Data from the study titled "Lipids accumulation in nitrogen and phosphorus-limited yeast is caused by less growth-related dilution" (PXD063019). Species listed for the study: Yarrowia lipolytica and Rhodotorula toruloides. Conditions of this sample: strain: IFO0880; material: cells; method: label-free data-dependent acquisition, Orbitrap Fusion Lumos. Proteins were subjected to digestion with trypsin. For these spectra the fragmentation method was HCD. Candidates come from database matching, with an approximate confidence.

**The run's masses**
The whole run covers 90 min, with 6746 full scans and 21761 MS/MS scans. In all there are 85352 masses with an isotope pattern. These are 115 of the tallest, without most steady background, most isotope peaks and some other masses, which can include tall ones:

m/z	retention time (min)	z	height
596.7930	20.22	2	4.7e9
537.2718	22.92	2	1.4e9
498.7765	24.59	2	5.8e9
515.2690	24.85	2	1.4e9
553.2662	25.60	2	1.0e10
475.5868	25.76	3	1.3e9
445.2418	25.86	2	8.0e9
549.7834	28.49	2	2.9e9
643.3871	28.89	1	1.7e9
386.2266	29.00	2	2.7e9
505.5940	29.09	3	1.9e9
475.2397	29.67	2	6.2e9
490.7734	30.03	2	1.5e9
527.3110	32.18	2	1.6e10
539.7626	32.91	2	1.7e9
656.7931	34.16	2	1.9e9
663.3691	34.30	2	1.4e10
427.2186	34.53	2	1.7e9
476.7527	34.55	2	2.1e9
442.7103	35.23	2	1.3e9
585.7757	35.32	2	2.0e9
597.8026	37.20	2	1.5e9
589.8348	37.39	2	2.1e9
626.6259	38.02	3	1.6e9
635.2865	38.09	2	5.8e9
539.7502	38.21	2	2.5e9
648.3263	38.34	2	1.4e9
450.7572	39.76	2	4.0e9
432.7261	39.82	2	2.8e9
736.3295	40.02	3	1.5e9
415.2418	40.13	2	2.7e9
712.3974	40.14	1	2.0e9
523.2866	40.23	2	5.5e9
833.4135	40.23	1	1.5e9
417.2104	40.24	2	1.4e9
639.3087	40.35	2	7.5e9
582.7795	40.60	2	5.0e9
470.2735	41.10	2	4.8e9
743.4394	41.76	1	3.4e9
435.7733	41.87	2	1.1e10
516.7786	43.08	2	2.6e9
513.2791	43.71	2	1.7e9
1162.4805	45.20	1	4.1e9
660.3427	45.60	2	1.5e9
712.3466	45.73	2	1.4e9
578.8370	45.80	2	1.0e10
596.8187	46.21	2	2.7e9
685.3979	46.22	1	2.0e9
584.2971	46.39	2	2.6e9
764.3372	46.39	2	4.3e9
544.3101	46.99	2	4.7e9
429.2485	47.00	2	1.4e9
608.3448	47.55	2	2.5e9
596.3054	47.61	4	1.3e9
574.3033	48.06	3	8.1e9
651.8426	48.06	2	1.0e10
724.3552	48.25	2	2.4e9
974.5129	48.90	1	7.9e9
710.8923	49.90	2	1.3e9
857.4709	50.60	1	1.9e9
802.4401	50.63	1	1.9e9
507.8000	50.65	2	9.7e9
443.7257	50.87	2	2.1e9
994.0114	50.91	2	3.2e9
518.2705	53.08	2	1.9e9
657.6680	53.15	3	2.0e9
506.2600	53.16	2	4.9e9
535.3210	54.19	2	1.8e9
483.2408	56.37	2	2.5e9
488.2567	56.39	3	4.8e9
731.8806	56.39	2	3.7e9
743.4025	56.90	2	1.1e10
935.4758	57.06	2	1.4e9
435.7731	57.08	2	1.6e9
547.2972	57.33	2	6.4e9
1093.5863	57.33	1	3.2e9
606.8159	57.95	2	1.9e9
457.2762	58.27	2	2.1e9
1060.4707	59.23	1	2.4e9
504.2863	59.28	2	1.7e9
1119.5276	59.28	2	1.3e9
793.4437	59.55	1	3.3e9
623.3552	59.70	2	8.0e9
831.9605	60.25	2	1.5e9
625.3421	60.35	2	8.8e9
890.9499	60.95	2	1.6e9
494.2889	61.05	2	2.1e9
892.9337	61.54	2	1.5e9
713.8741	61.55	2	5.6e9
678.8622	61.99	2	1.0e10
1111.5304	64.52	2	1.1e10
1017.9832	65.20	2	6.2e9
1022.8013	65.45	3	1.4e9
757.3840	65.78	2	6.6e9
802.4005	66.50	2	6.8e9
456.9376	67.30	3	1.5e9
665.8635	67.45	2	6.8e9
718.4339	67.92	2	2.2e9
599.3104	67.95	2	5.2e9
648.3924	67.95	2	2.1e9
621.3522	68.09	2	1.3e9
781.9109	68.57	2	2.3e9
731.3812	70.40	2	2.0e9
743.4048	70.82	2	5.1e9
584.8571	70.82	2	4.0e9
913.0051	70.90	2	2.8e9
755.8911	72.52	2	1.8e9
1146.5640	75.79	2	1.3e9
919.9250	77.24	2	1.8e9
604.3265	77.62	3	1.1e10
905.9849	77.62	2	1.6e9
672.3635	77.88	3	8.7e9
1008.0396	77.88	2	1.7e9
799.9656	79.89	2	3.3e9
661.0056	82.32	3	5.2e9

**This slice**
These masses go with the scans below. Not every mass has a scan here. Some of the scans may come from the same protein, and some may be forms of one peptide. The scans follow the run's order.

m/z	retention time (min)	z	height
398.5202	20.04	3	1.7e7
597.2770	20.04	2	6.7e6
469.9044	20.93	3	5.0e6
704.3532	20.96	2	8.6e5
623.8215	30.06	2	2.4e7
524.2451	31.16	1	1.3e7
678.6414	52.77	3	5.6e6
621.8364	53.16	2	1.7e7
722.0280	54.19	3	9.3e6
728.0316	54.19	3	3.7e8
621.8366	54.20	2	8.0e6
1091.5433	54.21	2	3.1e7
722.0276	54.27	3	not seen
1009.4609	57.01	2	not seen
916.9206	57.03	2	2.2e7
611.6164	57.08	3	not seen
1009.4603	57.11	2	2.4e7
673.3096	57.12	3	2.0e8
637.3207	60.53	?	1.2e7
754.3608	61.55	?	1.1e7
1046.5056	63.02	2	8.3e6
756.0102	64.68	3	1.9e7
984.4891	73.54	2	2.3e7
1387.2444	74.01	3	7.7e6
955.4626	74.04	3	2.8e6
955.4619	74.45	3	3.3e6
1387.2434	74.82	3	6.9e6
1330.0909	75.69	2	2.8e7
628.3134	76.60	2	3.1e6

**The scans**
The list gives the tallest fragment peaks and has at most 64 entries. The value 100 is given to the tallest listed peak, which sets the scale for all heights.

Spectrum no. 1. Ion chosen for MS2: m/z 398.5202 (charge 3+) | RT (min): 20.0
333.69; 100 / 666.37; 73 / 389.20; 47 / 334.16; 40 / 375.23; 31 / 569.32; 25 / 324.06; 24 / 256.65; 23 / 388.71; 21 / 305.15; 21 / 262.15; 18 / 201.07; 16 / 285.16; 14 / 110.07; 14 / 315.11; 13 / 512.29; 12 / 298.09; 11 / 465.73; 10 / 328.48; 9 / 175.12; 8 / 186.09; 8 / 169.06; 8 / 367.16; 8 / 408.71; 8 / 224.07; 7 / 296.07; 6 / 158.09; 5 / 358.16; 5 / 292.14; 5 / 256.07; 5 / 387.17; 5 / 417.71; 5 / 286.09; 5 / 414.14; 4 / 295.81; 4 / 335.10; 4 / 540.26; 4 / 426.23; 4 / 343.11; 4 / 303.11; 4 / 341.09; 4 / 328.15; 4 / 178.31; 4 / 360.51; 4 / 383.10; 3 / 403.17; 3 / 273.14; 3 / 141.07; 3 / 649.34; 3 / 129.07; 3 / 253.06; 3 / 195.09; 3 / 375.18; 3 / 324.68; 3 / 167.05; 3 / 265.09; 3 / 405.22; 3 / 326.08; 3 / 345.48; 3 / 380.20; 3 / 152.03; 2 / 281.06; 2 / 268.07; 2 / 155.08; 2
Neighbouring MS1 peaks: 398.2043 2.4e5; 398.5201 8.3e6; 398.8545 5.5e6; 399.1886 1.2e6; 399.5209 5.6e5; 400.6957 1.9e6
Proposed peptide: NC[Nethylmaleimide]GQPGHISR [confident, 99%]
Interpreted peaks:
mz,ion
175.12,y1
262.15,y2
375.23,y3
512.29,y4
256.65,y4++
569.32,y5
285.16,y5++
666.37,y6
333.69,y6++
426.23,y8++
540.26,y9++
360.51,y9+++
343.11,b2
158.09,y1-NH3
649.34,y6-NH3
324.68,y6-H2O++
388.71,y7-H2O++
389.20,y7-NH3++
417.71,y8-NH3++
326.08,b2-NH3
383.10,b3-NH3
315.11,a2
155.08,internal PG
186.09,internal GQ
195.09,internal GH
286.09,internal C[Nethylmaleimide]G
292.14,internal PGH
405.22,internal PGHI
414.14,internal C[Nethylmaleimide]GQ
110.07,immonium H

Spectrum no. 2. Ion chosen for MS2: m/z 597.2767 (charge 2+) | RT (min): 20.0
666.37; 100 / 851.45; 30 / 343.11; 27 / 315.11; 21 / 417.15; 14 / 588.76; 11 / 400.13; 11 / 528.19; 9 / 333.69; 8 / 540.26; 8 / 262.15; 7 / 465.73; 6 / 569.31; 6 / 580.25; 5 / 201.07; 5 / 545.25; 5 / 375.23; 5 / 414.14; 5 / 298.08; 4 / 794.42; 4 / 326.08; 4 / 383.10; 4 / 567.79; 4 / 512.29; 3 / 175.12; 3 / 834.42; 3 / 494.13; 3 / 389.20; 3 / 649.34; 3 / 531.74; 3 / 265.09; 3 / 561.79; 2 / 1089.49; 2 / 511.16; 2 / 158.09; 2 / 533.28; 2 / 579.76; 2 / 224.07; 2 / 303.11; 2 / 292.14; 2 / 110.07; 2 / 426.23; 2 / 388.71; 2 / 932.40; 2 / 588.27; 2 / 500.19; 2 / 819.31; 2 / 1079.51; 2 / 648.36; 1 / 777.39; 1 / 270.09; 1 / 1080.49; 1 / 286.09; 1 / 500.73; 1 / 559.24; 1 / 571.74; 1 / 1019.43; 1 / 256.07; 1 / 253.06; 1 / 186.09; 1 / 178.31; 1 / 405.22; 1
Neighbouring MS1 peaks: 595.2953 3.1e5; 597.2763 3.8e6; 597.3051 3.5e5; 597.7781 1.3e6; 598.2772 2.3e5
The same neutral mass as scan 1, in a different charge state and at about the same time. The peaks in common include that scan's y2, y3, y4, y5, y6, y6++, y8++ and y9++.
Proposed peptide: NC[Nethylmaleimide]GQPGHISR [confident, 99%]
Interpreted peaks:
mz,ion
175.12,y1
262.15,y2
375.23,y3
512.29,y4
569.31,y5
666.37,y6
333.69,y6++
794.42,y7
851.45,y8
426.23,y8++
1079.51,y9
540.26,y9++
343.11,b2
400.13,b3
528.19,b4
819.31,b7
932.40,b8
1019.43,b9
158.09,y1-NH3
648.36,y6-H2O
649.34,y6-NH3
777.39,y7-NH3
388.71,y7-H2O++
389.20,y7-NH3++
834.42,y8-NH3
531.74,y9-NH3++
326.08,b2-NH3
383.10,b3-NH3
511.16,b4-NH3
315.11,a2
500.19,a4
588.27,p-H2O++
588.76,p-NH3++
186.09,internal GQ
286.09,internal C[Nethylmaleimide]G
292.14,internal PGH
414.14,internal C[Nethylmaleimide]GQ
110.07,immonium H

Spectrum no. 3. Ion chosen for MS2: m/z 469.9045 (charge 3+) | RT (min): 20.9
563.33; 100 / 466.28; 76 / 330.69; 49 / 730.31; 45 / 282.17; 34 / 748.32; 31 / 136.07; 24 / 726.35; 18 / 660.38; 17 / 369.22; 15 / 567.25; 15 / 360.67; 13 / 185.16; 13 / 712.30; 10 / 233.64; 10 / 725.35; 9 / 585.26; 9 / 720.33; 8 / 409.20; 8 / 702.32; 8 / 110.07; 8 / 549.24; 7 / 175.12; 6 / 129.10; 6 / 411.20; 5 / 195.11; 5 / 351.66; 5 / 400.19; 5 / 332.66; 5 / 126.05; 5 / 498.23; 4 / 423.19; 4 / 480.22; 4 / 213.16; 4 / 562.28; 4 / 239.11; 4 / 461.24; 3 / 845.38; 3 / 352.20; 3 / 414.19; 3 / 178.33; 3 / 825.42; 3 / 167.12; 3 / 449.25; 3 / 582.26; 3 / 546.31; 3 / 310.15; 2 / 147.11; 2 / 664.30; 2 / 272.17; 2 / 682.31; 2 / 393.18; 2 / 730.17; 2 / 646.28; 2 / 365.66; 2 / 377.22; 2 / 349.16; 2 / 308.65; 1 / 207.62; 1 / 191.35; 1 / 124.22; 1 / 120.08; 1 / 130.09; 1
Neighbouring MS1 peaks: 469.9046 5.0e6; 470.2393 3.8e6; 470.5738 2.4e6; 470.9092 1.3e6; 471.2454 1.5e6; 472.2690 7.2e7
Proposed peptide: ATHTSSYPPPPPR [confident, 99%]
Interpreted peaks:
mz,ion
175.12,y1
272.17,y2
369.22,y3
466.28,y4
233.64,y4++
563.33,y5
282.17,y5++
660.38,y6
330.69,y6++
310.15,b3
411.20,b4
498.23,b5
585.26,b6
748.32,b7
845.38,b8
423.19,b8++
352.20,y3-NH3
449.25,y4-NH3
393.18,b4-H2O
480.22,b5-H2O
567.25,b6-H2O
730.31,b7-H2O
365.66,b7-H2O++
414.19,b8-H2O++
720.33,a7
167.12,internal PP-CO
195.11,internal PP
239.11,internal TH
110.07,immonium H
136.07,immonium Y

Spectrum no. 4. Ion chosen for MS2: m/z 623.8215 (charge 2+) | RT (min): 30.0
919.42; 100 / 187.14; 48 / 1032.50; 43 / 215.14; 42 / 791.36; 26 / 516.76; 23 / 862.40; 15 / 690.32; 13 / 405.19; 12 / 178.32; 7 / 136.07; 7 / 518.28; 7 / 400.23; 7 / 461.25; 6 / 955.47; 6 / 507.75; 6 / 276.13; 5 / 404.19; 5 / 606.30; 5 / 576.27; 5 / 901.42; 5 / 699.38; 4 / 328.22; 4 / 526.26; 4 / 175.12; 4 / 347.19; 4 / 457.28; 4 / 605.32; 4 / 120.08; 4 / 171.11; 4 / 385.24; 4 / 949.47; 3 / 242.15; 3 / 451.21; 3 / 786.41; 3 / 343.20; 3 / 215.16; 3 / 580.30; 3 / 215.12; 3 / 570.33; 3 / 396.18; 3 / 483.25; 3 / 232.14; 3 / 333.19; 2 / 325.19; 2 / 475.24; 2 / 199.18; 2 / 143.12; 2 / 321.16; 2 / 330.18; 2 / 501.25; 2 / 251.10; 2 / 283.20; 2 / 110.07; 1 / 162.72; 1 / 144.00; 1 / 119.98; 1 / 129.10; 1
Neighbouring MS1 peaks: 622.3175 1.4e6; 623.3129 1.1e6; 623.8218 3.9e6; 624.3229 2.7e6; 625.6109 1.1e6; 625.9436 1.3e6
Proposed peptide: TLIGATNDQTGR [confident, 99%]
Interpreted peaks:
mz,ion
175.12,y1
232.14,y2
333.19,y3
461.25,y4
576.27,y5
690.32,y6
791.36,y7
396.18,y7++
862.40,y8
919.42,y9
1032.50,y10
516.76,y10++
215.14,b2
328.22,b3
385.24,b4
215.12,y2-NH3
901.42,y9-H2O
451.21,y9-H2O++
507.75,y10-H2O++
187.14,a2
143.12,internal IG-CO
171.11,internal IG
242.15,internal IGA
343.20,internal IGAT

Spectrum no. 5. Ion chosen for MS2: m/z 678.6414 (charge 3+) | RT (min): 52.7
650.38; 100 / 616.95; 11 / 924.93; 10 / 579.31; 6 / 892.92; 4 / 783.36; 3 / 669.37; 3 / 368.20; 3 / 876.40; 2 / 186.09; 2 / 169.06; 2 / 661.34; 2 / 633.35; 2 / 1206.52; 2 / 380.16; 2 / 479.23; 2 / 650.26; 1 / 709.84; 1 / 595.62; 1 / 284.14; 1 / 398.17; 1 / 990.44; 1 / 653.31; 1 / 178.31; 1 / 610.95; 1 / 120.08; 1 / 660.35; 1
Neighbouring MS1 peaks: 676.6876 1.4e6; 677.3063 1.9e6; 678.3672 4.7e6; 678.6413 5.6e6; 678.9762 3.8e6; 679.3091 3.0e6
Proposed peptide: GQPWM[Oxidation]IVTDHNYGEGSAR [probable, 90%]
Interpreted peaks:
mz,ion
990.44,y9
1206.52,y11
709.84,y13++
783.36,y14++
876.40,y15++
924.93,y16++
616.95,y16+++
186.09,b2
892.92,y16-CH4SO++
169.06,b2-NH3

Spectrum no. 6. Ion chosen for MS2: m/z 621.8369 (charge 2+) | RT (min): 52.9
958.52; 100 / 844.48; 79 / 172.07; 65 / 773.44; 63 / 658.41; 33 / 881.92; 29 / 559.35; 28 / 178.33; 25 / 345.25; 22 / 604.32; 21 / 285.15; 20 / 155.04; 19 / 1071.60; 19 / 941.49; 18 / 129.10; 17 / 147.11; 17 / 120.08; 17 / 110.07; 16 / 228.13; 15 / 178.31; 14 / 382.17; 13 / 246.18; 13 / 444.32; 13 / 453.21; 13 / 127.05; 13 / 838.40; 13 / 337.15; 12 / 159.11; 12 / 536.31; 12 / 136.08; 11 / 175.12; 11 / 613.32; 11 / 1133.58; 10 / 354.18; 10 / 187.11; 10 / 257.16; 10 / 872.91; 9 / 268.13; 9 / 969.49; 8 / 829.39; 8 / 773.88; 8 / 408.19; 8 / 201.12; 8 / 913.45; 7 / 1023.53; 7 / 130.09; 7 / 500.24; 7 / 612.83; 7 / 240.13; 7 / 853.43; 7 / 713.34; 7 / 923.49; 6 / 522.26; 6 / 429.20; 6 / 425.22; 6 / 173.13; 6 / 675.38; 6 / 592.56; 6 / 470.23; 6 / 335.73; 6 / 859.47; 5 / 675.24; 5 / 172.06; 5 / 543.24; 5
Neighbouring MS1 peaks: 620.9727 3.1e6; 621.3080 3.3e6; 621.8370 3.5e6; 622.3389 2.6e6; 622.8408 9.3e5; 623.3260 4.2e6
Proposed peptide: GNLNADVDVVVK [confident, 99%]
Interpreted peaks:
mz,ion
147.11,y1
246.18,y2
345.25,y3
444.32,y4
559.35,y5
658.41,y6
773.44,y7
844.48,y8
958.52,y9
1071.60,y10
536.31,y10++
172.07,b2
285.15,b3
470.23,b5
129.10,y1-H2O
130.09,y1-NH3
941.49,y9-NH3
155.04,b2-NH3
268.13,b3-NH3
382.17,b4-NH3
453.21,b5-NH3
257.16,a3
612.83,p-H2O++
613.32,p-NH3++
228.13,internal NL
429.20,internal DVDV

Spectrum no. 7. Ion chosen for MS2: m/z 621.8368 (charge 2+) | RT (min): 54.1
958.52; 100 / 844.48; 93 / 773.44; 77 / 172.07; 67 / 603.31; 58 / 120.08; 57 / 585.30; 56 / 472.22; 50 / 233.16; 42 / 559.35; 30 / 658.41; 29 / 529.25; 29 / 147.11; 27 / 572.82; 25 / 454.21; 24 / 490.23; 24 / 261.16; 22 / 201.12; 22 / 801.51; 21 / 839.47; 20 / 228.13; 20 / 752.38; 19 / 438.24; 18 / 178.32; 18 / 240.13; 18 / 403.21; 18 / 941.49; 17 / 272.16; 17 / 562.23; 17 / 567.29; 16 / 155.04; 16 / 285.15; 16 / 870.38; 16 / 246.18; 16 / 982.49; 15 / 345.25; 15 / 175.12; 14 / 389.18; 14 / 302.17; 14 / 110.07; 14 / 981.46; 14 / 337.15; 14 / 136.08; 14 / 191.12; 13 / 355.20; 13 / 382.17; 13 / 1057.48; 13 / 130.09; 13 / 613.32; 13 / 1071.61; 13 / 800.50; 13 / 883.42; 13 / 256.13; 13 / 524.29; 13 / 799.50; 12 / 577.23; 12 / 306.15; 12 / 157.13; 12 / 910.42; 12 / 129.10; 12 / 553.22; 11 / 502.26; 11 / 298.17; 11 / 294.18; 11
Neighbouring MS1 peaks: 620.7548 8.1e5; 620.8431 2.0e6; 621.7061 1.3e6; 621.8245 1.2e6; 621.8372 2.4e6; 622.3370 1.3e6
Same precursor as scan 6. Shared peaks include scan 6's y2, y3, y5, y6, y7, y8, y9 and y10.
Proposed peptide: GNLNADVDVVVK [confident, 99%]
Interpreted peaks:
mz,ion
147.11,y1
246.18,y2
345.25,y3
559.35,y5
658.41,y6
773.44,y7
844.48,y8
958.52,y9
1071.61,y10
172.07,b2
285.15,b3
129.10,y1-H2O
130.09,y1-NH3
941.49,y9-NH3
155.04,b2-NH3
382.17,b4-NH3
613.32,p-NH3++

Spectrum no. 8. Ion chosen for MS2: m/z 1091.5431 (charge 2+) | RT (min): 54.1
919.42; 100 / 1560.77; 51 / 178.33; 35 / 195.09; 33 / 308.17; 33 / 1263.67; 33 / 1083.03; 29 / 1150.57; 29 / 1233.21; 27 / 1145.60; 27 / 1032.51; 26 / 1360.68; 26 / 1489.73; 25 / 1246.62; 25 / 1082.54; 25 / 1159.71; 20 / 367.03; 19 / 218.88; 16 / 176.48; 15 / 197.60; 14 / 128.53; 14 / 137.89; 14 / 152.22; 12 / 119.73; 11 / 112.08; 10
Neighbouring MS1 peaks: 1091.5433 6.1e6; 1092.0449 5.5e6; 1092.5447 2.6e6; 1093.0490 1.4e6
Compared with scan 4, this peptide measures about 935.44 Da heavier. Shared peaks include that scan's y9 and y10. Shifted by that mass: that scan's b2 to 1150.57 (b11 here), b3 to 1263.67 (b12 here).
Proposed peptide: GHLSNLAENTLIGATNDQTGR [probable, 90%]
Interpreted peaks:
mz,ion
919.42,y9
1032.51,y10
1145.60,y11
1246.62,y12
1360.68,y13
1489.73,y14
1560.77,y15
195.09,b2
308.17,b3
1150.57,b11
1263.67,b12
1082.54,p-H2O++
1083.03,p-NH3++

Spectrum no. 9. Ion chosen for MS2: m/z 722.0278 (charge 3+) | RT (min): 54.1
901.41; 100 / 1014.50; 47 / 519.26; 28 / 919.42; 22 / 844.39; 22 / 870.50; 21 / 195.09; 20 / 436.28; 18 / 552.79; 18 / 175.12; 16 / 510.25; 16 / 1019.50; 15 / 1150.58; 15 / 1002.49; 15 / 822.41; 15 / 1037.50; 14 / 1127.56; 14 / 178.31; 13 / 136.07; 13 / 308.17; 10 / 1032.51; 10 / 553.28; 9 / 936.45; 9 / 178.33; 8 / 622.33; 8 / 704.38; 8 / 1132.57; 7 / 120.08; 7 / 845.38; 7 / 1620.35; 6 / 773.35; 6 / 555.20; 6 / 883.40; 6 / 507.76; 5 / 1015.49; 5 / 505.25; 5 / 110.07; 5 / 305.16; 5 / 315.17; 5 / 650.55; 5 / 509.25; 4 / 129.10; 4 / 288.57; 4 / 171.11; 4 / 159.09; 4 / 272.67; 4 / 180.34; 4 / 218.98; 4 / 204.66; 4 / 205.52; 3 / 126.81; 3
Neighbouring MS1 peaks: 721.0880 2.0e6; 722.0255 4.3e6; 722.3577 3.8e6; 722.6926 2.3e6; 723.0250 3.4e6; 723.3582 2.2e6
Proposed peptide: GHLSNLAENTLIGATNDQT[Dehydrated]GR [unlikely, 30%]; GHLSNLAENTLIGAT[Dehydrated]NDQTGR [unlikely, 30%]; GHLSNLAENTLIGATND[Dehydrated]QTGR [unlikely, 25%]
Localization is not certain.
Interpreted peaks, taking the likeliest candidate:
mz,ion
175.12,y1
773.35,y7
844.39,y8
901.41,y9
1014.50,y10
507.76,y10++
1127.56,y11
195.09,b2
308.17,b3
509.25,b5
622.33,b6
822.41,b8
936.45,b9
1037.50,b10
519.26,b10++
1150.58,b11
883.40,y9-H2O
919.42,b9-NH3
1019.50,b10-H2O
510.25,b10-H2O++
1132.57,b11-H2O
171.11,internal IG
315.17,internal LSN
110.07,immonium H

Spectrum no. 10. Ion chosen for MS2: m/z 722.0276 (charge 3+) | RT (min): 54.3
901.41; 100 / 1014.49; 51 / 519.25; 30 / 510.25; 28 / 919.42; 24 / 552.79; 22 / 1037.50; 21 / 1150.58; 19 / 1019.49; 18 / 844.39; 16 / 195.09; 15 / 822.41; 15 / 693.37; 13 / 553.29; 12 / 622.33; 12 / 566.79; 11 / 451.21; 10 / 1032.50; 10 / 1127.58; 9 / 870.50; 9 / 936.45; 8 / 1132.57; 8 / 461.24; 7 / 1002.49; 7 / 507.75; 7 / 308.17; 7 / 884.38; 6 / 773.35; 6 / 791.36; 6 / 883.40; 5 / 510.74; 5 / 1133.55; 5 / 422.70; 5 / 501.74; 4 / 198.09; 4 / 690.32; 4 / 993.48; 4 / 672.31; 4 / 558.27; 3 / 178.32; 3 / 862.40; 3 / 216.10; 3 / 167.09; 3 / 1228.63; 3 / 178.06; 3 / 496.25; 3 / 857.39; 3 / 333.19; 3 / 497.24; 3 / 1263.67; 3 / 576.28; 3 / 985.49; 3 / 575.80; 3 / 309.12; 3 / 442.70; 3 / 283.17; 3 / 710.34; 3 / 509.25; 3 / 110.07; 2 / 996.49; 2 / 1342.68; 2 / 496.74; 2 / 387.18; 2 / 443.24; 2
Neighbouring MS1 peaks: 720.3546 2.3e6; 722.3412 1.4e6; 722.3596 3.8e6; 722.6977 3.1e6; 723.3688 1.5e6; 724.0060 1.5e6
Proposed peptide: no peptide assigned

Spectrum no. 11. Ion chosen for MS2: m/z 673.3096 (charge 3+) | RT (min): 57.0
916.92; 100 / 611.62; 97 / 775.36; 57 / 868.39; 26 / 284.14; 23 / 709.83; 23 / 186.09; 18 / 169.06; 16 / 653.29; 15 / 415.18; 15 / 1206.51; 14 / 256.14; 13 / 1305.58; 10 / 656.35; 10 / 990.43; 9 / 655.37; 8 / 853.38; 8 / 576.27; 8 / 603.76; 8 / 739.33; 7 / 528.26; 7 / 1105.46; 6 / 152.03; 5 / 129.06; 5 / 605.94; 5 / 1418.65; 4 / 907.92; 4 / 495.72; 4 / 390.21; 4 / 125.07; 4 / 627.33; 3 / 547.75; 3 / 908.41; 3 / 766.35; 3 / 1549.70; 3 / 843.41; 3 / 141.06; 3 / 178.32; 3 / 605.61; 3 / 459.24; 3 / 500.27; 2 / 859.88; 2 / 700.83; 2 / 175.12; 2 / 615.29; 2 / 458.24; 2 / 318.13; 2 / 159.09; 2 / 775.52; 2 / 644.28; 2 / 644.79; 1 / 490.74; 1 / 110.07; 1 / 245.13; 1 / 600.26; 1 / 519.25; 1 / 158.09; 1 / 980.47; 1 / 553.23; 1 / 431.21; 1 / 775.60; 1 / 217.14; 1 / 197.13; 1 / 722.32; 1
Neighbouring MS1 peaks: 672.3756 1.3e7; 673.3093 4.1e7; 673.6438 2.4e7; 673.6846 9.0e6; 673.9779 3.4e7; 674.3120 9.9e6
Compared with scan 5, this peptide measures about 16.00 Da lighter. Shared peaks include scan 5's b2, y9, y11 and y13++. Shifted by that mass, divided by the ion's charge: that scan's y14++ to 775.36, y15++ to 868.39, y16++ to 916.92, y16+++ to 611.62.
Proposed peptide: GQPWMIVTDHNYGEGSAR [confident, 99%]
Interpreted peaks:
mz,ion
175.12,y1
390.21,y4
519.25,y5
576.27,y6
739.33,y7
853.38,y8
990.43,y9
495.72,y9++
1105.46,y10
553.23,y10++
1206.51,y11
603.76,y11++
1305.58,y12
653.29,y12++
1418.65,y13
709.83,y13++
1549.70,y14
775.36,y14++
868.39,y15++
916.92,y16++
611.62,y16+++
186.09,b2
600.26,b5
644.28,y12-H2O++
700.83,y13-H2O++
766.35,y14-H2O++
859.88,y15-NH3++
907.92,y16-H2O++
908.41,y16-NH3++
169.06,b2-NH3
158.09,a2
217.14,internal MI-CO
245.13,internal MI
256.14,internal PW-CO
284.14,internal PW
318.13,internal WM
415.18,internal PWM
431.21,internal WMI
528.26,internal PWMI
627.33,internal PWMIV
110.07,immonium H
159.09,immonium W

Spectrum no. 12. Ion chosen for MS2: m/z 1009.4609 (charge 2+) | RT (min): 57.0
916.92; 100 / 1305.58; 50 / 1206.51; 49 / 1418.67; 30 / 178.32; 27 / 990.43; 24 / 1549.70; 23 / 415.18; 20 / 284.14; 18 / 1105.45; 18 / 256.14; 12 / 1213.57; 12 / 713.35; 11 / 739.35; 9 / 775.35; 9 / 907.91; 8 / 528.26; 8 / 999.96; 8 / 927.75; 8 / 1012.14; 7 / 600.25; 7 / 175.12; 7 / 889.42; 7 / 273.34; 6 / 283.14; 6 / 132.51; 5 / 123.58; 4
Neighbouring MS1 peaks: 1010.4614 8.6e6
The same neutral mass as scan 11, in a different charge state and at about the same time. Shared peaks include that scan's y9, y10, y11, y12, y13, y14, y14++ and y16++.
Proposed peptide: GQPWMIVTDHNYGEGSAR [confident, 99%]
Interpreted peaks:
mz,ion
175.12,y1
739.35,y7
990.43,y9
1105.45,y10
1206.51,y11
1305.58,y12
1418.67,y13
1549.70,y14
775.35,y14++
916.92,y16++
283.14,b3
600.25,b5
713.35,b6
907.91,y16-H2O++
256.14,internal PW-CO
284.14,internal PW
415.18,internal PWM
528.26,internal PWMI

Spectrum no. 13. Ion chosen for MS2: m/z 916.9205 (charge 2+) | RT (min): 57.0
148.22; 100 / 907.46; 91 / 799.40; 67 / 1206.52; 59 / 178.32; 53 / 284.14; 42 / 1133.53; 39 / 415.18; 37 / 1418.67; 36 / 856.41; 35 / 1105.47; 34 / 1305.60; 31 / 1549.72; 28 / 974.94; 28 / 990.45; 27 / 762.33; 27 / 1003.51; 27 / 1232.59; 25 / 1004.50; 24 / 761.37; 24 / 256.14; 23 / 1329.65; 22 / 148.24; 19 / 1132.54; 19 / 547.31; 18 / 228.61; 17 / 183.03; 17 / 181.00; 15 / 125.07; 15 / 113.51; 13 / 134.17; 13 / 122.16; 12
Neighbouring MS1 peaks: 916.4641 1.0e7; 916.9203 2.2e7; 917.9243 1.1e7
Compared with scan 11, this peptide measures about 185.08 Da lighter. Recurring here: scan 11's y9, y10, y11, y12, y13 and y14. Moved by the same mass: that scan's b5 to 415.18 (b3 here).
Proposed peptide: PWMIVTDHNYGEGSAR [probable, 90%]
Interpreted peaks:
mz,ion
990.45,y9
1105.47,y10
1206.52,y11
1305.60,y12
1418.67,y13
1549.72,y14
284.14,b2
415.18,b3
256.14,a2

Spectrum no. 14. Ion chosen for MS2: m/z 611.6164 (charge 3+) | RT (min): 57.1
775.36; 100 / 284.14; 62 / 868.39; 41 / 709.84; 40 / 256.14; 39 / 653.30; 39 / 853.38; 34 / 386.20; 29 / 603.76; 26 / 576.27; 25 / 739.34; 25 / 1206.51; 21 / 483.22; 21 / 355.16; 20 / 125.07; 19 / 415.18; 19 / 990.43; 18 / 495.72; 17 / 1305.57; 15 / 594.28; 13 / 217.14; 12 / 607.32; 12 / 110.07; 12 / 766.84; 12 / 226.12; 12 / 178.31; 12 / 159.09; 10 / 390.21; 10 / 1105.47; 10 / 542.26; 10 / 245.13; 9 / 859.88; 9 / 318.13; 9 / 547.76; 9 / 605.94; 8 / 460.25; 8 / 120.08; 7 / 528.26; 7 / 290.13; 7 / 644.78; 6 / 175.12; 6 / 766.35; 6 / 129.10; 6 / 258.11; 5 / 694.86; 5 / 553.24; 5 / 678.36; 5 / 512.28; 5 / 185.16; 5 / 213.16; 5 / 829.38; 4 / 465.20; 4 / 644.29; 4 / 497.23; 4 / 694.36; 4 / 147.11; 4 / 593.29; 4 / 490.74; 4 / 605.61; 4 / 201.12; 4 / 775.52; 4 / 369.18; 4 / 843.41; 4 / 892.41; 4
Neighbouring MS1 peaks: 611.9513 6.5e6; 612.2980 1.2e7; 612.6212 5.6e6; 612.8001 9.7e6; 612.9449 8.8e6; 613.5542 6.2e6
The same neutral mass as scan 13, at another charge and at about the same time. The peaks in common include scan 13's b2, b3, y9, y10, y11 and y12.
Proposed peptide: PWMIVTDHNYGEGSAR [confident, 99%]
Interpreted peaks:
mz,ion
175.12,y1
390.21,y4
576.27,y6
739.34,y7
853.38,y8
990.43,y9
495.72,y9++
1105.47,y10
553.24,y10++
1206.51,y11
603.76,y11++
1305.57,y12
653.30,y12++
709.84,y13++
775.36,y14++
868.39,y15++
284.14,b2
415.18,b3
528.26,b4
843.41,b7
490.74,b8++
547.76,b9++
644.29,y12-H2O++
644.78,y12-NH3++
766.35,y14-H2O++
766.84,y14-NH3++
859.88,y15-NH3++
256.14,a2
605.61,p-H2O+++
605.94,p-NH3+++
185.16,internal IV-CO
201.12,internal VT
213.16,internal IV
217.14,internal MI-CO
245.13,internal MI
290.13,internal WM-CO
318.13,internal WM
110.07,immonium H
159.09,immonium W

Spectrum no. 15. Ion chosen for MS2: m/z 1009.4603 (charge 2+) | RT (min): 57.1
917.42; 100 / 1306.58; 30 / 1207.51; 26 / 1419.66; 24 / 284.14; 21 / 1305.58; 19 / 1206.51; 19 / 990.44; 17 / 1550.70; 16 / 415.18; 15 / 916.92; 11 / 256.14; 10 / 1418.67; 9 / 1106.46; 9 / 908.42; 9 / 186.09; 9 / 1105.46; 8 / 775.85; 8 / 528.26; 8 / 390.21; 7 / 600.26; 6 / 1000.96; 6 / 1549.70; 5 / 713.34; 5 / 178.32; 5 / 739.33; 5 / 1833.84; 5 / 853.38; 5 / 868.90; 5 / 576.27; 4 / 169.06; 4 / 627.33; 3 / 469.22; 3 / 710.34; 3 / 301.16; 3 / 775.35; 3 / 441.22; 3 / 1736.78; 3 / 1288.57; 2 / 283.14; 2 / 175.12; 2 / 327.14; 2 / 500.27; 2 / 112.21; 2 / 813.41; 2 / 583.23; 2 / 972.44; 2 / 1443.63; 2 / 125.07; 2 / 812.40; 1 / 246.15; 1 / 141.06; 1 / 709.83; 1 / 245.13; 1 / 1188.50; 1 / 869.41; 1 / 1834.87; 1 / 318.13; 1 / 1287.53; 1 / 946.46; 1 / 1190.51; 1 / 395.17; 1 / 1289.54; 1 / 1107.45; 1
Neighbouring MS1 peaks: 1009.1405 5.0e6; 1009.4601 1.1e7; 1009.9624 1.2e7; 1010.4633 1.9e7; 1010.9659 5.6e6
The same neutral mass as scan 11, in a different charge state and at about the same time. Recurring here: scan 11's y10, y11, y12, y13, y13++, y14, y14++ and y16++.
Proposed peptide: GQPWMIVTDHNYGEGSAR [confident, 99%]
Interpreted peaks:
mz,ion
175.12,y1
246.15,y2
390.21,y4
576.27,y6
739.33,y7
853.38,y8
990.44,y9
1105.46,y10
1206.51,y11
1305.58,y12
1418.67,y13
709.83,y13++
1549.70,y14
775.35,y14++
916.92,y16++
186.09,b2
283.14,b3
469.22,b4
600.26,b5
713.34,b6
812.40,b7
1188.50,y11-H2O
908.42,y16-NH3++
169.06,b2-NH3
583.23,b5-NH3
441.22,a4
1000.96,p-NH3++
415.18,internal PWM
528.26,internal PWMI
627.33,internal PWMIV
1106.46,y10 iso1
1207.51,y11 iso1
1306.58,y12 iso1

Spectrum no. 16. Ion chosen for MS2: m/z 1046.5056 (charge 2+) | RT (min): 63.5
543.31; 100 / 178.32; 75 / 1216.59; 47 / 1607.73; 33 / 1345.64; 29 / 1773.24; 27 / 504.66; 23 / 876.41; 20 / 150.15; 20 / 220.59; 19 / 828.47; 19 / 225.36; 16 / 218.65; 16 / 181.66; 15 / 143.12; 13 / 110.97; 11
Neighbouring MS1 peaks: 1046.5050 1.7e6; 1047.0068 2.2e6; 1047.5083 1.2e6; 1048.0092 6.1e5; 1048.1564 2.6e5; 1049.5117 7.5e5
Proposed peptide: VNSAIDFESGEEGTIPEVAK [possible, 60%]
Interpreted peaks:
mz,ion
543.31,y5
1216.59,y12
1345.64,y13
1607.73,y15
876.41,b8

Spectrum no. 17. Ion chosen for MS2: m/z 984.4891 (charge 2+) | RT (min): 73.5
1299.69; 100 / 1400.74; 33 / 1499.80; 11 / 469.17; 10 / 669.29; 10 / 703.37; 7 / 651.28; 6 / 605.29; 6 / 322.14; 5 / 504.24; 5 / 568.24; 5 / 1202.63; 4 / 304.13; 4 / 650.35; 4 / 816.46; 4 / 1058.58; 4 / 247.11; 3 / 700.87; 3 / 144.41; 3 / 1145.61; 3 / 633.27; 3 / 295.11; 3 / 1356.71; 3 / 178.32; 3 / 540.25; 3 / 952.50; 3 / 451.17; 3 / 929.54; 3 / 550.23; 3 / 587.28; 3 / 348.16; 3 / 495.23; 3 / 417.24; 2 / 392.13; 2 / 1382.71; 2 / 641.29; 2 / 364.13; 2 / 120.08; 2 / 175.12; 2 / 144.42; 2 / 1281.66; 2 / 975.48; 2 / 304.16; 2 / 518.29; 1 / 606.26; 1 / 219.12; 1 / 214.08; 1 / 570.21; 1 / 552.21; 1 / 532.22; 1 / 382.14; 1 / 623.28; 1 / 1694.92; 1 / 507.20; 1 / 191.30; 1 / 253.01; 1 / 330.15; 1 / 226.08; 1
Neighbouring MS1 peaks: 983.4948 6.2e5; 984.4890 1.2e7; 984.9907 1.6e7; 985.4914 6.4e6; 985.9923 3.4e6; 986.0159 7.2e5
Proposed peptide: SSFM[Oxidation]VTPGSELINATIER [confident, 99%]
Interpreted peaks:
mz,ion
175.12,y1
304.16,y2
417.24,y3
518.29,y4
703.37,y6
816.46,y7
929.54,y8
1058.58,y9
1145.61,y10
1202.63,y11
1299.69,y12
650.35,y12++
1400.74,y13
700.87,y13++
1499.80,y14
322.14,b3
469.17,b4
568.24,b5
669.29,b6
1382.71,y13-H2O
304.13,b3-H2O
451.17,b4-H2O
504.24,b5-CH4SO
550.23,b5-H2O
605.29,b6-CH4SO
651.28,b6-H2O
540.25,a5
641.29,a6
952.50,p-CH4SO++
975.48,p-H2O++
219.12,internal M[Oxidation]V-CO
247.11,internal M[Oxidation]V
295.11,internal FM[Oxidation]
330.15,internal M[Oxidation]VT-H2O
348.16,internal M[Oxidation]VT
364.13,internal SFM[Oxidation]-H2O
382.14,internal SFM[Oxidation]
495.23,internal FM[Oxidation]VT
120.08,immonium F

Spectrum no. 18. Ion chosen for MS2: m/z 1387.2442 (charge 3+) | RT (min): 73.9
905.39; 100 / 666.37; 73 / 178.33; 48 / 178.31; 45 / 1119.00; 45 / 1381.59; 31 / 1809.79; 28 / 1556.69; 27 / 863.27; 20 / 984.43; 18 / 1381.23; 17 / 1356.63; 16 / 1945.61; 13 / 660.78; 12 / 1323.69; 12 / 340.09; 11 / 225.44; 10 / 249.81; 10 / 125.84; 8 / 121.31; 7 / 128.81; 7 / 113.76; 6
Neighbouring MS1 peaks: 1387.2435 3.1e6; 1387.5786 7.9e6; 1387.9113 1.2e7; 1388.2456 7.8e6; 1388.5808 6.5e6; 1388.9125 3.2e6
Proposed peptide: [Acetyl]-SC[Nethylmaleimide]YNC[Nethylmaleimide]GQPGHIATAC[Nethylmaleimide]PTAGTPQC[Nethylmaleimide]YNC[Nethylmaleimide]GQPGHISR [possible, 60%]
Interpreted peaks:
mz,ion
666.37,y6
1809.79,y14
905.39,y14++
984.43,y16++
1119.00,y19++
1556.69,y27++
863.27,b5
340.09,b2-H2O
1381.23,p-H2O+++

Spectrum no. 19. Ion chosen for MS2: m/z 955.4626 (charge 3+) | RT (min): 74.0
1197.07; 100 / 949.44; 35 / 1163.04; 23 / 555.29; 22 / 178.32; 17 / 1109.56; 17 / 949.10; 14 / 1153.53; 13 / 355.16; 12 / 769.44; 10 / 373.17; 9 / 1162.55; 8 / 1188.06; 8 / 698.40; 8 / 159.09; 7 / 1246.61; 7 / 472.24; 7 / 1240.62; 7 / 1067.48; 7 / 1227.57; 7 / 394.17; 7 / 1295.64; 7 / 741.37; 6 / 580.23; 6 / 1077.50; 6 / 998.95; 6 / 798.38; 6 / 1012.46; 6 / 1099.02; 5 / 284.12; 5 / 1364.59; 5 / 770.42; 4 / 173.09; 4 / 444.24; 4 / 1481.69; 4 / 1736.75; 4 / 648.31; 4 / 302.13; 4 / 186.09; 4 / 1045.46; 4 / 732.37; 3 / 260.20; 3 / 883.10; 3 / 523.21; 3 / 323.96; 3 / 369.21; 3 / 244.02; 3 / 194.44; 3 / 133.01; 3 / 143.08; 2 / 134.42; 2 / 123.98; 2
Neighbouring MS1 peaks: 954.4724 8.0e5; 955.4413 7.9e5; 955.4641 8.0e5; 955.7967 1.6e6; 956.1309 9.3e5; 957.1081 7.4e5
Proposed peptide: EATAVPVSIHC[Nethylmaleimide]DHLISAYEGAEADLK [probable, 90%]
Interpreted peaks:
mz,ion
260.20,y2
1153.53,y11
998.95,y17++
1099.02,y19++
1197.07,y21++
1246.61,y22++
302.13,b3
373.17,b4
472.24,b5
1188.06,y21-H2O++
284.12,b3-H2O
355.16,b4-H2O
173.09,a2
444.24,a5
369.21,internal TAVP

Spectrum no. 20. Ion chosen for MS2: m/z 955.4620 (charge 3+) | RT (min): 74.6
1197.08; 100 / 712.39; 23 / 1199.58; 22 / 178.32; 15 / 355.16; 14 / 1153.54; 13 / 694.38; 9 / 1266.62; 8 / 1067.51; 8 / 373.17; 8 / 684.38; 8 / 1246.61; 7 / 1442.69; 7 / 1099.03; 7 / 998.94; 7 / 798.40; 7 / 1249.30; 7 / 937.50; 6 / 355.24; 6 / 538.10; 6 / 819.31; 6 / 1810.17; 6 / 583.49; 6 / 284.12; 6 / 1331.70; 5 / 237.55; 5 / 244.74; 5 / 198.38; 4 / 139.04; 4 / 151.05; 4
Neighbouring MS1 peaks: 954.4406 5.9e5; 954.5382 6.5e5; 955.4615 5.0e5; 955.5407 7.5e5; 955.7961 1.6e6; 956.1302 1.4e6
Same precursor as scan 19. The peaks in common include scan 19's b4, y11, y19++, y21++ and y22++.
Proposed peptide: EATAVPVSIHC[Nethylmaleimide]DHLISAYEGAEADLK [possible, 60%]
Interpreted peaks:
mz,ion
1153.54,y11
1266.62,y12
1099.03,y19++
1197.08,y21++
1246.61,y22++
373.17,b4
284.12,b3-H2O
355.16,b4-H2O

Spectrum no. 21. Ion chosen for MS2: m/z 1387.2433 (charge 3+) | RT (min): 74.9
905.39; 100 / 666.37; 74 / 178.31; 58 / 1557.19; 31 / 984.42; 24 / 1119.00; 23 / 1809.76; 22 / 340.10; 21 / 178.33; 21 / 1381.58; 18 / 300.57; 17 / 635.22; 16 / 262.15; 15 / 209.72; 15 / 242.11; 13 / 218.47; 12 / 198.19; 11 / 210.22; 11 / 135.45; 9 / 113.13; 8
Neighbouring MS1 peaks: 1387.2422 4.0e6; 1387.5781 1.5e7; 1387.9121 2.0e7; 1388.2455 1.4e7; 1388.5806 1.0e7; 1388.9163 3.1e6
Proposed peptide: [Acetyl]-SC[Nethylmaleimide]YNC[Nethylmaleimide]GQPGHIATAC[Nethylmaleimide]PTAGTPQC[Nethylmaleimide]YNC[Nethylmaleimide]GQPGHISR [possible, 60%]
Interpreted peaks:
mz,ion
666.37,y6
1809.76,y14
905.39,y14++
984.42,y16++
1119.00,y19++
635.22,b4
340.10,b2-H2O
1381.58,p-NH3+++

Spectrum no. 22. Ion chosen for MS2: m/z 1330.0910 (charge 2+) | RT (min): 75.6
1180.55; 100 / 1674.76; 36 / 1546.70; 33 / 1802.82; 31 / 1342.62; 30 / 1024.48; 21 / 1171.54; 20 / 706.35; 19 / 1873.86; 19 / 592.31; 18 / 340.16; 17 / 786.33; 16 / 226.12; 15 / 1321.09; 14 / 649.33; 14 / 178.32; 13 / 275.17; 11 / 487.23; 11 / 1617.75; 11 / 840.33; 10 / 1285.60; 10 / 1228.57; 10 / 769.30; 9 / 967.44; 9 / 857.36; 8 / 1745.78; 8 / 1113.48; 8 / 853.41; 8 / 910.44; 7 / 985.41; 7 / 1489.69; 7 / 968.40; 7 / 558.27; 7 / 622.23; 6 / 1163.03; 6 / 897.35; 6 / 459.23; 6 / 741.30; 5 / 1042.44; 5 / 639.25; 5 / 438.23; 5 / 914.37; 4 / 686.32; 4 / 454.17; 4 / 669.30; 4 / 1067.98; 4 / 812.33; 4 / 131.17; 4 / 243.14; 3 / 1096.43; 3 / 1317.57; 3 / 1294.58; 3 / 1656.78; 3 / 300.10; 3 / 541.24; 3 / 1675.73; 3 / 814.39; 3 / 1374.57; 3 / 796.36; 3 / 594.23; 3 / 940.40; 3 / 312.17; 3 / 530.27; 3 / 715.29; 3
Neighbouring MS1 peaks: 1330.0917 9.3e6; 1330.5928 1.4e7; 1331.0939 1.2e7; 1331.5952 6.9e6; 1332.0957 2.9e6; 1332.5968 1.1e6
Proposed peptide: AC[Nethylmaleimide]PQNFAGAGAGFGGGFGGGFGGPGYGAK [confident, 99%]
Interpreted peaks:
mz,ion
275.17,y3
438.23,y4
592.31,y6
649.33,y7
706.35,y8
853.41,y9
910.44,y10
967.44,y11
1024.48,y12
1171.54,y13
1228.57,y14
1285.60,y15
1342.62,y16
1489.69,y17
1546.70,y18
1617.75,y19
1674.76,y20
1745.78,y21
1802.82,y22
1873.86,y23
1067.98,y25++
1180.55,y27++
1294.58,y28++
300.10,b2
639.25,b5
786.33,b6
857.36,b7
914.37,b8
985.41,b9
1042.44,b10
1113.48,b11
1317.57,b13
1374.57,b14
622.23,b5-NH3
769.30,b6-NH3
840.33,b7-NH3
897.35,b8-NH3
968.40,b9-NH3
1321.09,p-H2O++
226.12,internal PQ
340.16,internal PQN
454.17,internal C[Nethylmaleimide]PQ
487.23,internal PQNF
558.27,internal PQNFA

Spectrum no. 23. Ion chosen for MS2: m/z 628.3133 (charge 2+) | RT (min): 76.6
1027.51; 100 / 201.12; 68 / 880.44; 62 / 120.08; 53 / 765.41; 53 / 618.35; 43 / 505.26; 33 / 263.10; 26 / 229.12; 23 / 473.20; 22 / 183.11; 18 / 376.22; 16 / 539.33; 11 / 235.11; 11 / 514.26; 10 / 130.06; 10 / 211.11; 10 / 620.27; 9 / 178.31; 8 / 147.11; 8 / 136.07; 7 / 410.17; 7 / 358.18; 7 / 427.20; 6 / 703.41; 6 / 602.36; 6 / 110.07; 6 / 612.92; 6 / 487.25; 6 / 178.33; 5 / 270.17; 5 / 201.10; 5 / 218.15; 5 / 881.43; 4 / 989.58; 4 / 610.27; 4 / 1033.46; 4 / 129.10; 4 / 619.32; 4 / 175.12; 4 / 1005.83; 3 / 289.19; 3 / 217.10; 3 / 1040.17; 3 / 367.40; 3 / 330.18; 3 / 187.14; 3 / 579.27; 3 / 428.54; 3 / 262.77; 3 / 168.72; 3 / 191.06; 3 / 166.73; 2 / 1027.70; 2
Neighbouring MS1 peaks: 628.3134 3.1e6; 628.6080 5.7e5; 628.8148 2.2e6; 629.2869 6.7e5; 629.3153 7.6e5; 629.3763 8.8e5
Proposed peptide: EVFDFLESAAK [confident, 99%]
Interpreted peaks:
mz,ion
147.11,y1
218.15,y2
289.19,y3
376.22,y4
505.26,y5
618.35,y6
765.41,y7
880.44,y8
1027.51,y9
514.26,y9++
229.12,b2
129.10,y1-H2O
487.25,y5-H2O
211.11,b2-H2O
358.18,b3-H2O
473.20,b4-H2O
620.27,b5-H2O
201.12,a2
235.11,internal FD-CO
263.10,internal FD
410.17,internal FDF
120.08,immonium F

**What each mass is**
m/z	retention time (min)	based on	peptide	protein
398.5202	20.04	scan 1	NC[Nethylmaleimide]GQPGHISR	RHTO0S02e14202g1_1 (A0A061AIK3)
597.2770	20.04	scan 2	NC[Nethylmaleimide]GQPGHISR	RHTO0S02e14202g1_1 (A0A061AIK3)
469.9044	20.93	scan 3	ATHTSSYPPPPPR	Aconitate hydratase (A0A511KJN2)
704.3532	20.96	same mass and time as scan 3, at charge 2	ATHTSSYPPPPPR	Aconitate hydratase (A0A511KJN2)
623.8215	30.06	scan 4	TLIGATNDQTGR	Aconitate hydratase (A0A511KJN2)
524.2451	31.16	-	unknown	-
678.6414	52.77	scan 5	GQPWM[Oxidation]IVTDHNYGEGSAR	Aconitate hydratase (A0A511KJN2)
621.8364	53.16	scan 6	GNLNADVDVVVK	a variant or close relative of Aconitate hydratase (A0A511KJN2)
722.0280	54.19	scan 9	GHLSNLAENTLIGATNDQT[Dehydrated]GR (site uncertain)	Aconitate hydratase (A0A511KJN2)
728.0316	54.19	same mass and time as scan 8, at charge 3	GHLSNLAENTLIGATNDQTGR	Aconitate hydratase (A0A511KJN2)
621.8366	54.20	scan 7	GNLNADVDVVVK	a variant or close relative of Aconitate hydratase (A0A511KJN2)
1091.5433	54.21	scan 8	GHLSNLAENTLIGATNDQTGR	Aconitate hydratase (A0A511KJN2)
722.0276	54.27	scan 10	unknown	-
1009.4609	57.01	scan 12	GQPWMIVTDHNYGEGSAR	Aconitate hydratase (A0A511KJN2)
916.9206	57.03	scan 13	PWMIVTDHNYGEGSAR	Aconitate hydratase (A0A511KJN2)
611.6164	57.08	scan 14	PWMIVTDHNYGEGSAR	Aconitate hydratase (A0A511KJN2)
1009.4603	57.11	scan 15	GQPWMIVTDHNYGEGSAR	Aconitate hydratase (A0A511KJN2)
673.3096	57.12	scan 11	GQPWMIVTDHNYGEGSAR	Aconitate hydratase (A0A511KJN2)
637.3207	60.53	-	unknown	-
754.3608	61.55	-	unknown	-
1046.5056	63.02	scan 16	VNSAIDFESGEEGTIPEVAK (uncertain)	a variant or close relative of Aconitate hydratase (A0A511KJN2), if the peptide is right
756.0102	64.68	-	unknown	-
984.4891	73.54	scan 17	SSFM[Oxidation]VTPGSELINATIER	Aconitate hydratase (A0A511KJN2)
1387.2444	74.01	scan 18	[Acetyl]-SC[Nethylmaleimide]YNC[Nethylmaleimide]GQPGHIATAC[Nethylmaleimide]PTAGTPQC[Nethylmaleimide]YNC[Nethylmaleimide]GQPGHISR (uncertain)	RHTO0S02e14202g1_1 (A0A061AIK3), if the peptide is right
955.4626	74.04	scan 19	EATAVPVSIHC[Nethylmaleimide]DHLISAYEGAEADLK	Aconitate hydratase (A0A511KJN2)
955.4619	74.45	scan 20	EATAVPVSIHC[Nethylmaleimide]DHLISAYEGAEADLK (uncertain)	Aconitate hydratase (A0A511KJN2), if the peptide is right
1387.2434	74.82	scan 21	[Acetyl]-SC[Nethylmaleimide]YNC[Nethylmaleimide]GQPGHIATAC[Nethylmaleimide]PTAGTPQC[Nethylmaleimide]YNC[Nethylmaleimide]GQPGHISR (uncertain)	RHTO0S02e14202g1_1 (A0A061AIK3), if the peptide is right
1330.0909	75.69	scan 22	AC[Nethylmaleimide]PQNFAGAGAGFGGGFGGGFGGPGYGAK	RHTO0S02e14202g1_1 (A0A061AIK3)
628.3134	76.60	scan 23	EVFDFLESAAK	Aconitate hydratase (A0A511KJN2)

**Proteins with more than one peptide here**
- Scans 1, 2 and 22: 2 peptides of RHTO0S02e14202g1_1 (RHTO0S_02e14202g, A0A061AIK3). These scans cover residues 26-35 and 97-125 of its 191 residues. Scans 18 and 21 may belong here too.
- Scans 3, 4, 5, 6, 7, 8, 9, 11, 12, 13, 14, 15, 17, 19 and 23: 9 peptides of Aconitate hydratase (Rt10032_c11g4609, A0A511KJN2) or of its close relatives. Scans 16 and 20 may belong here too.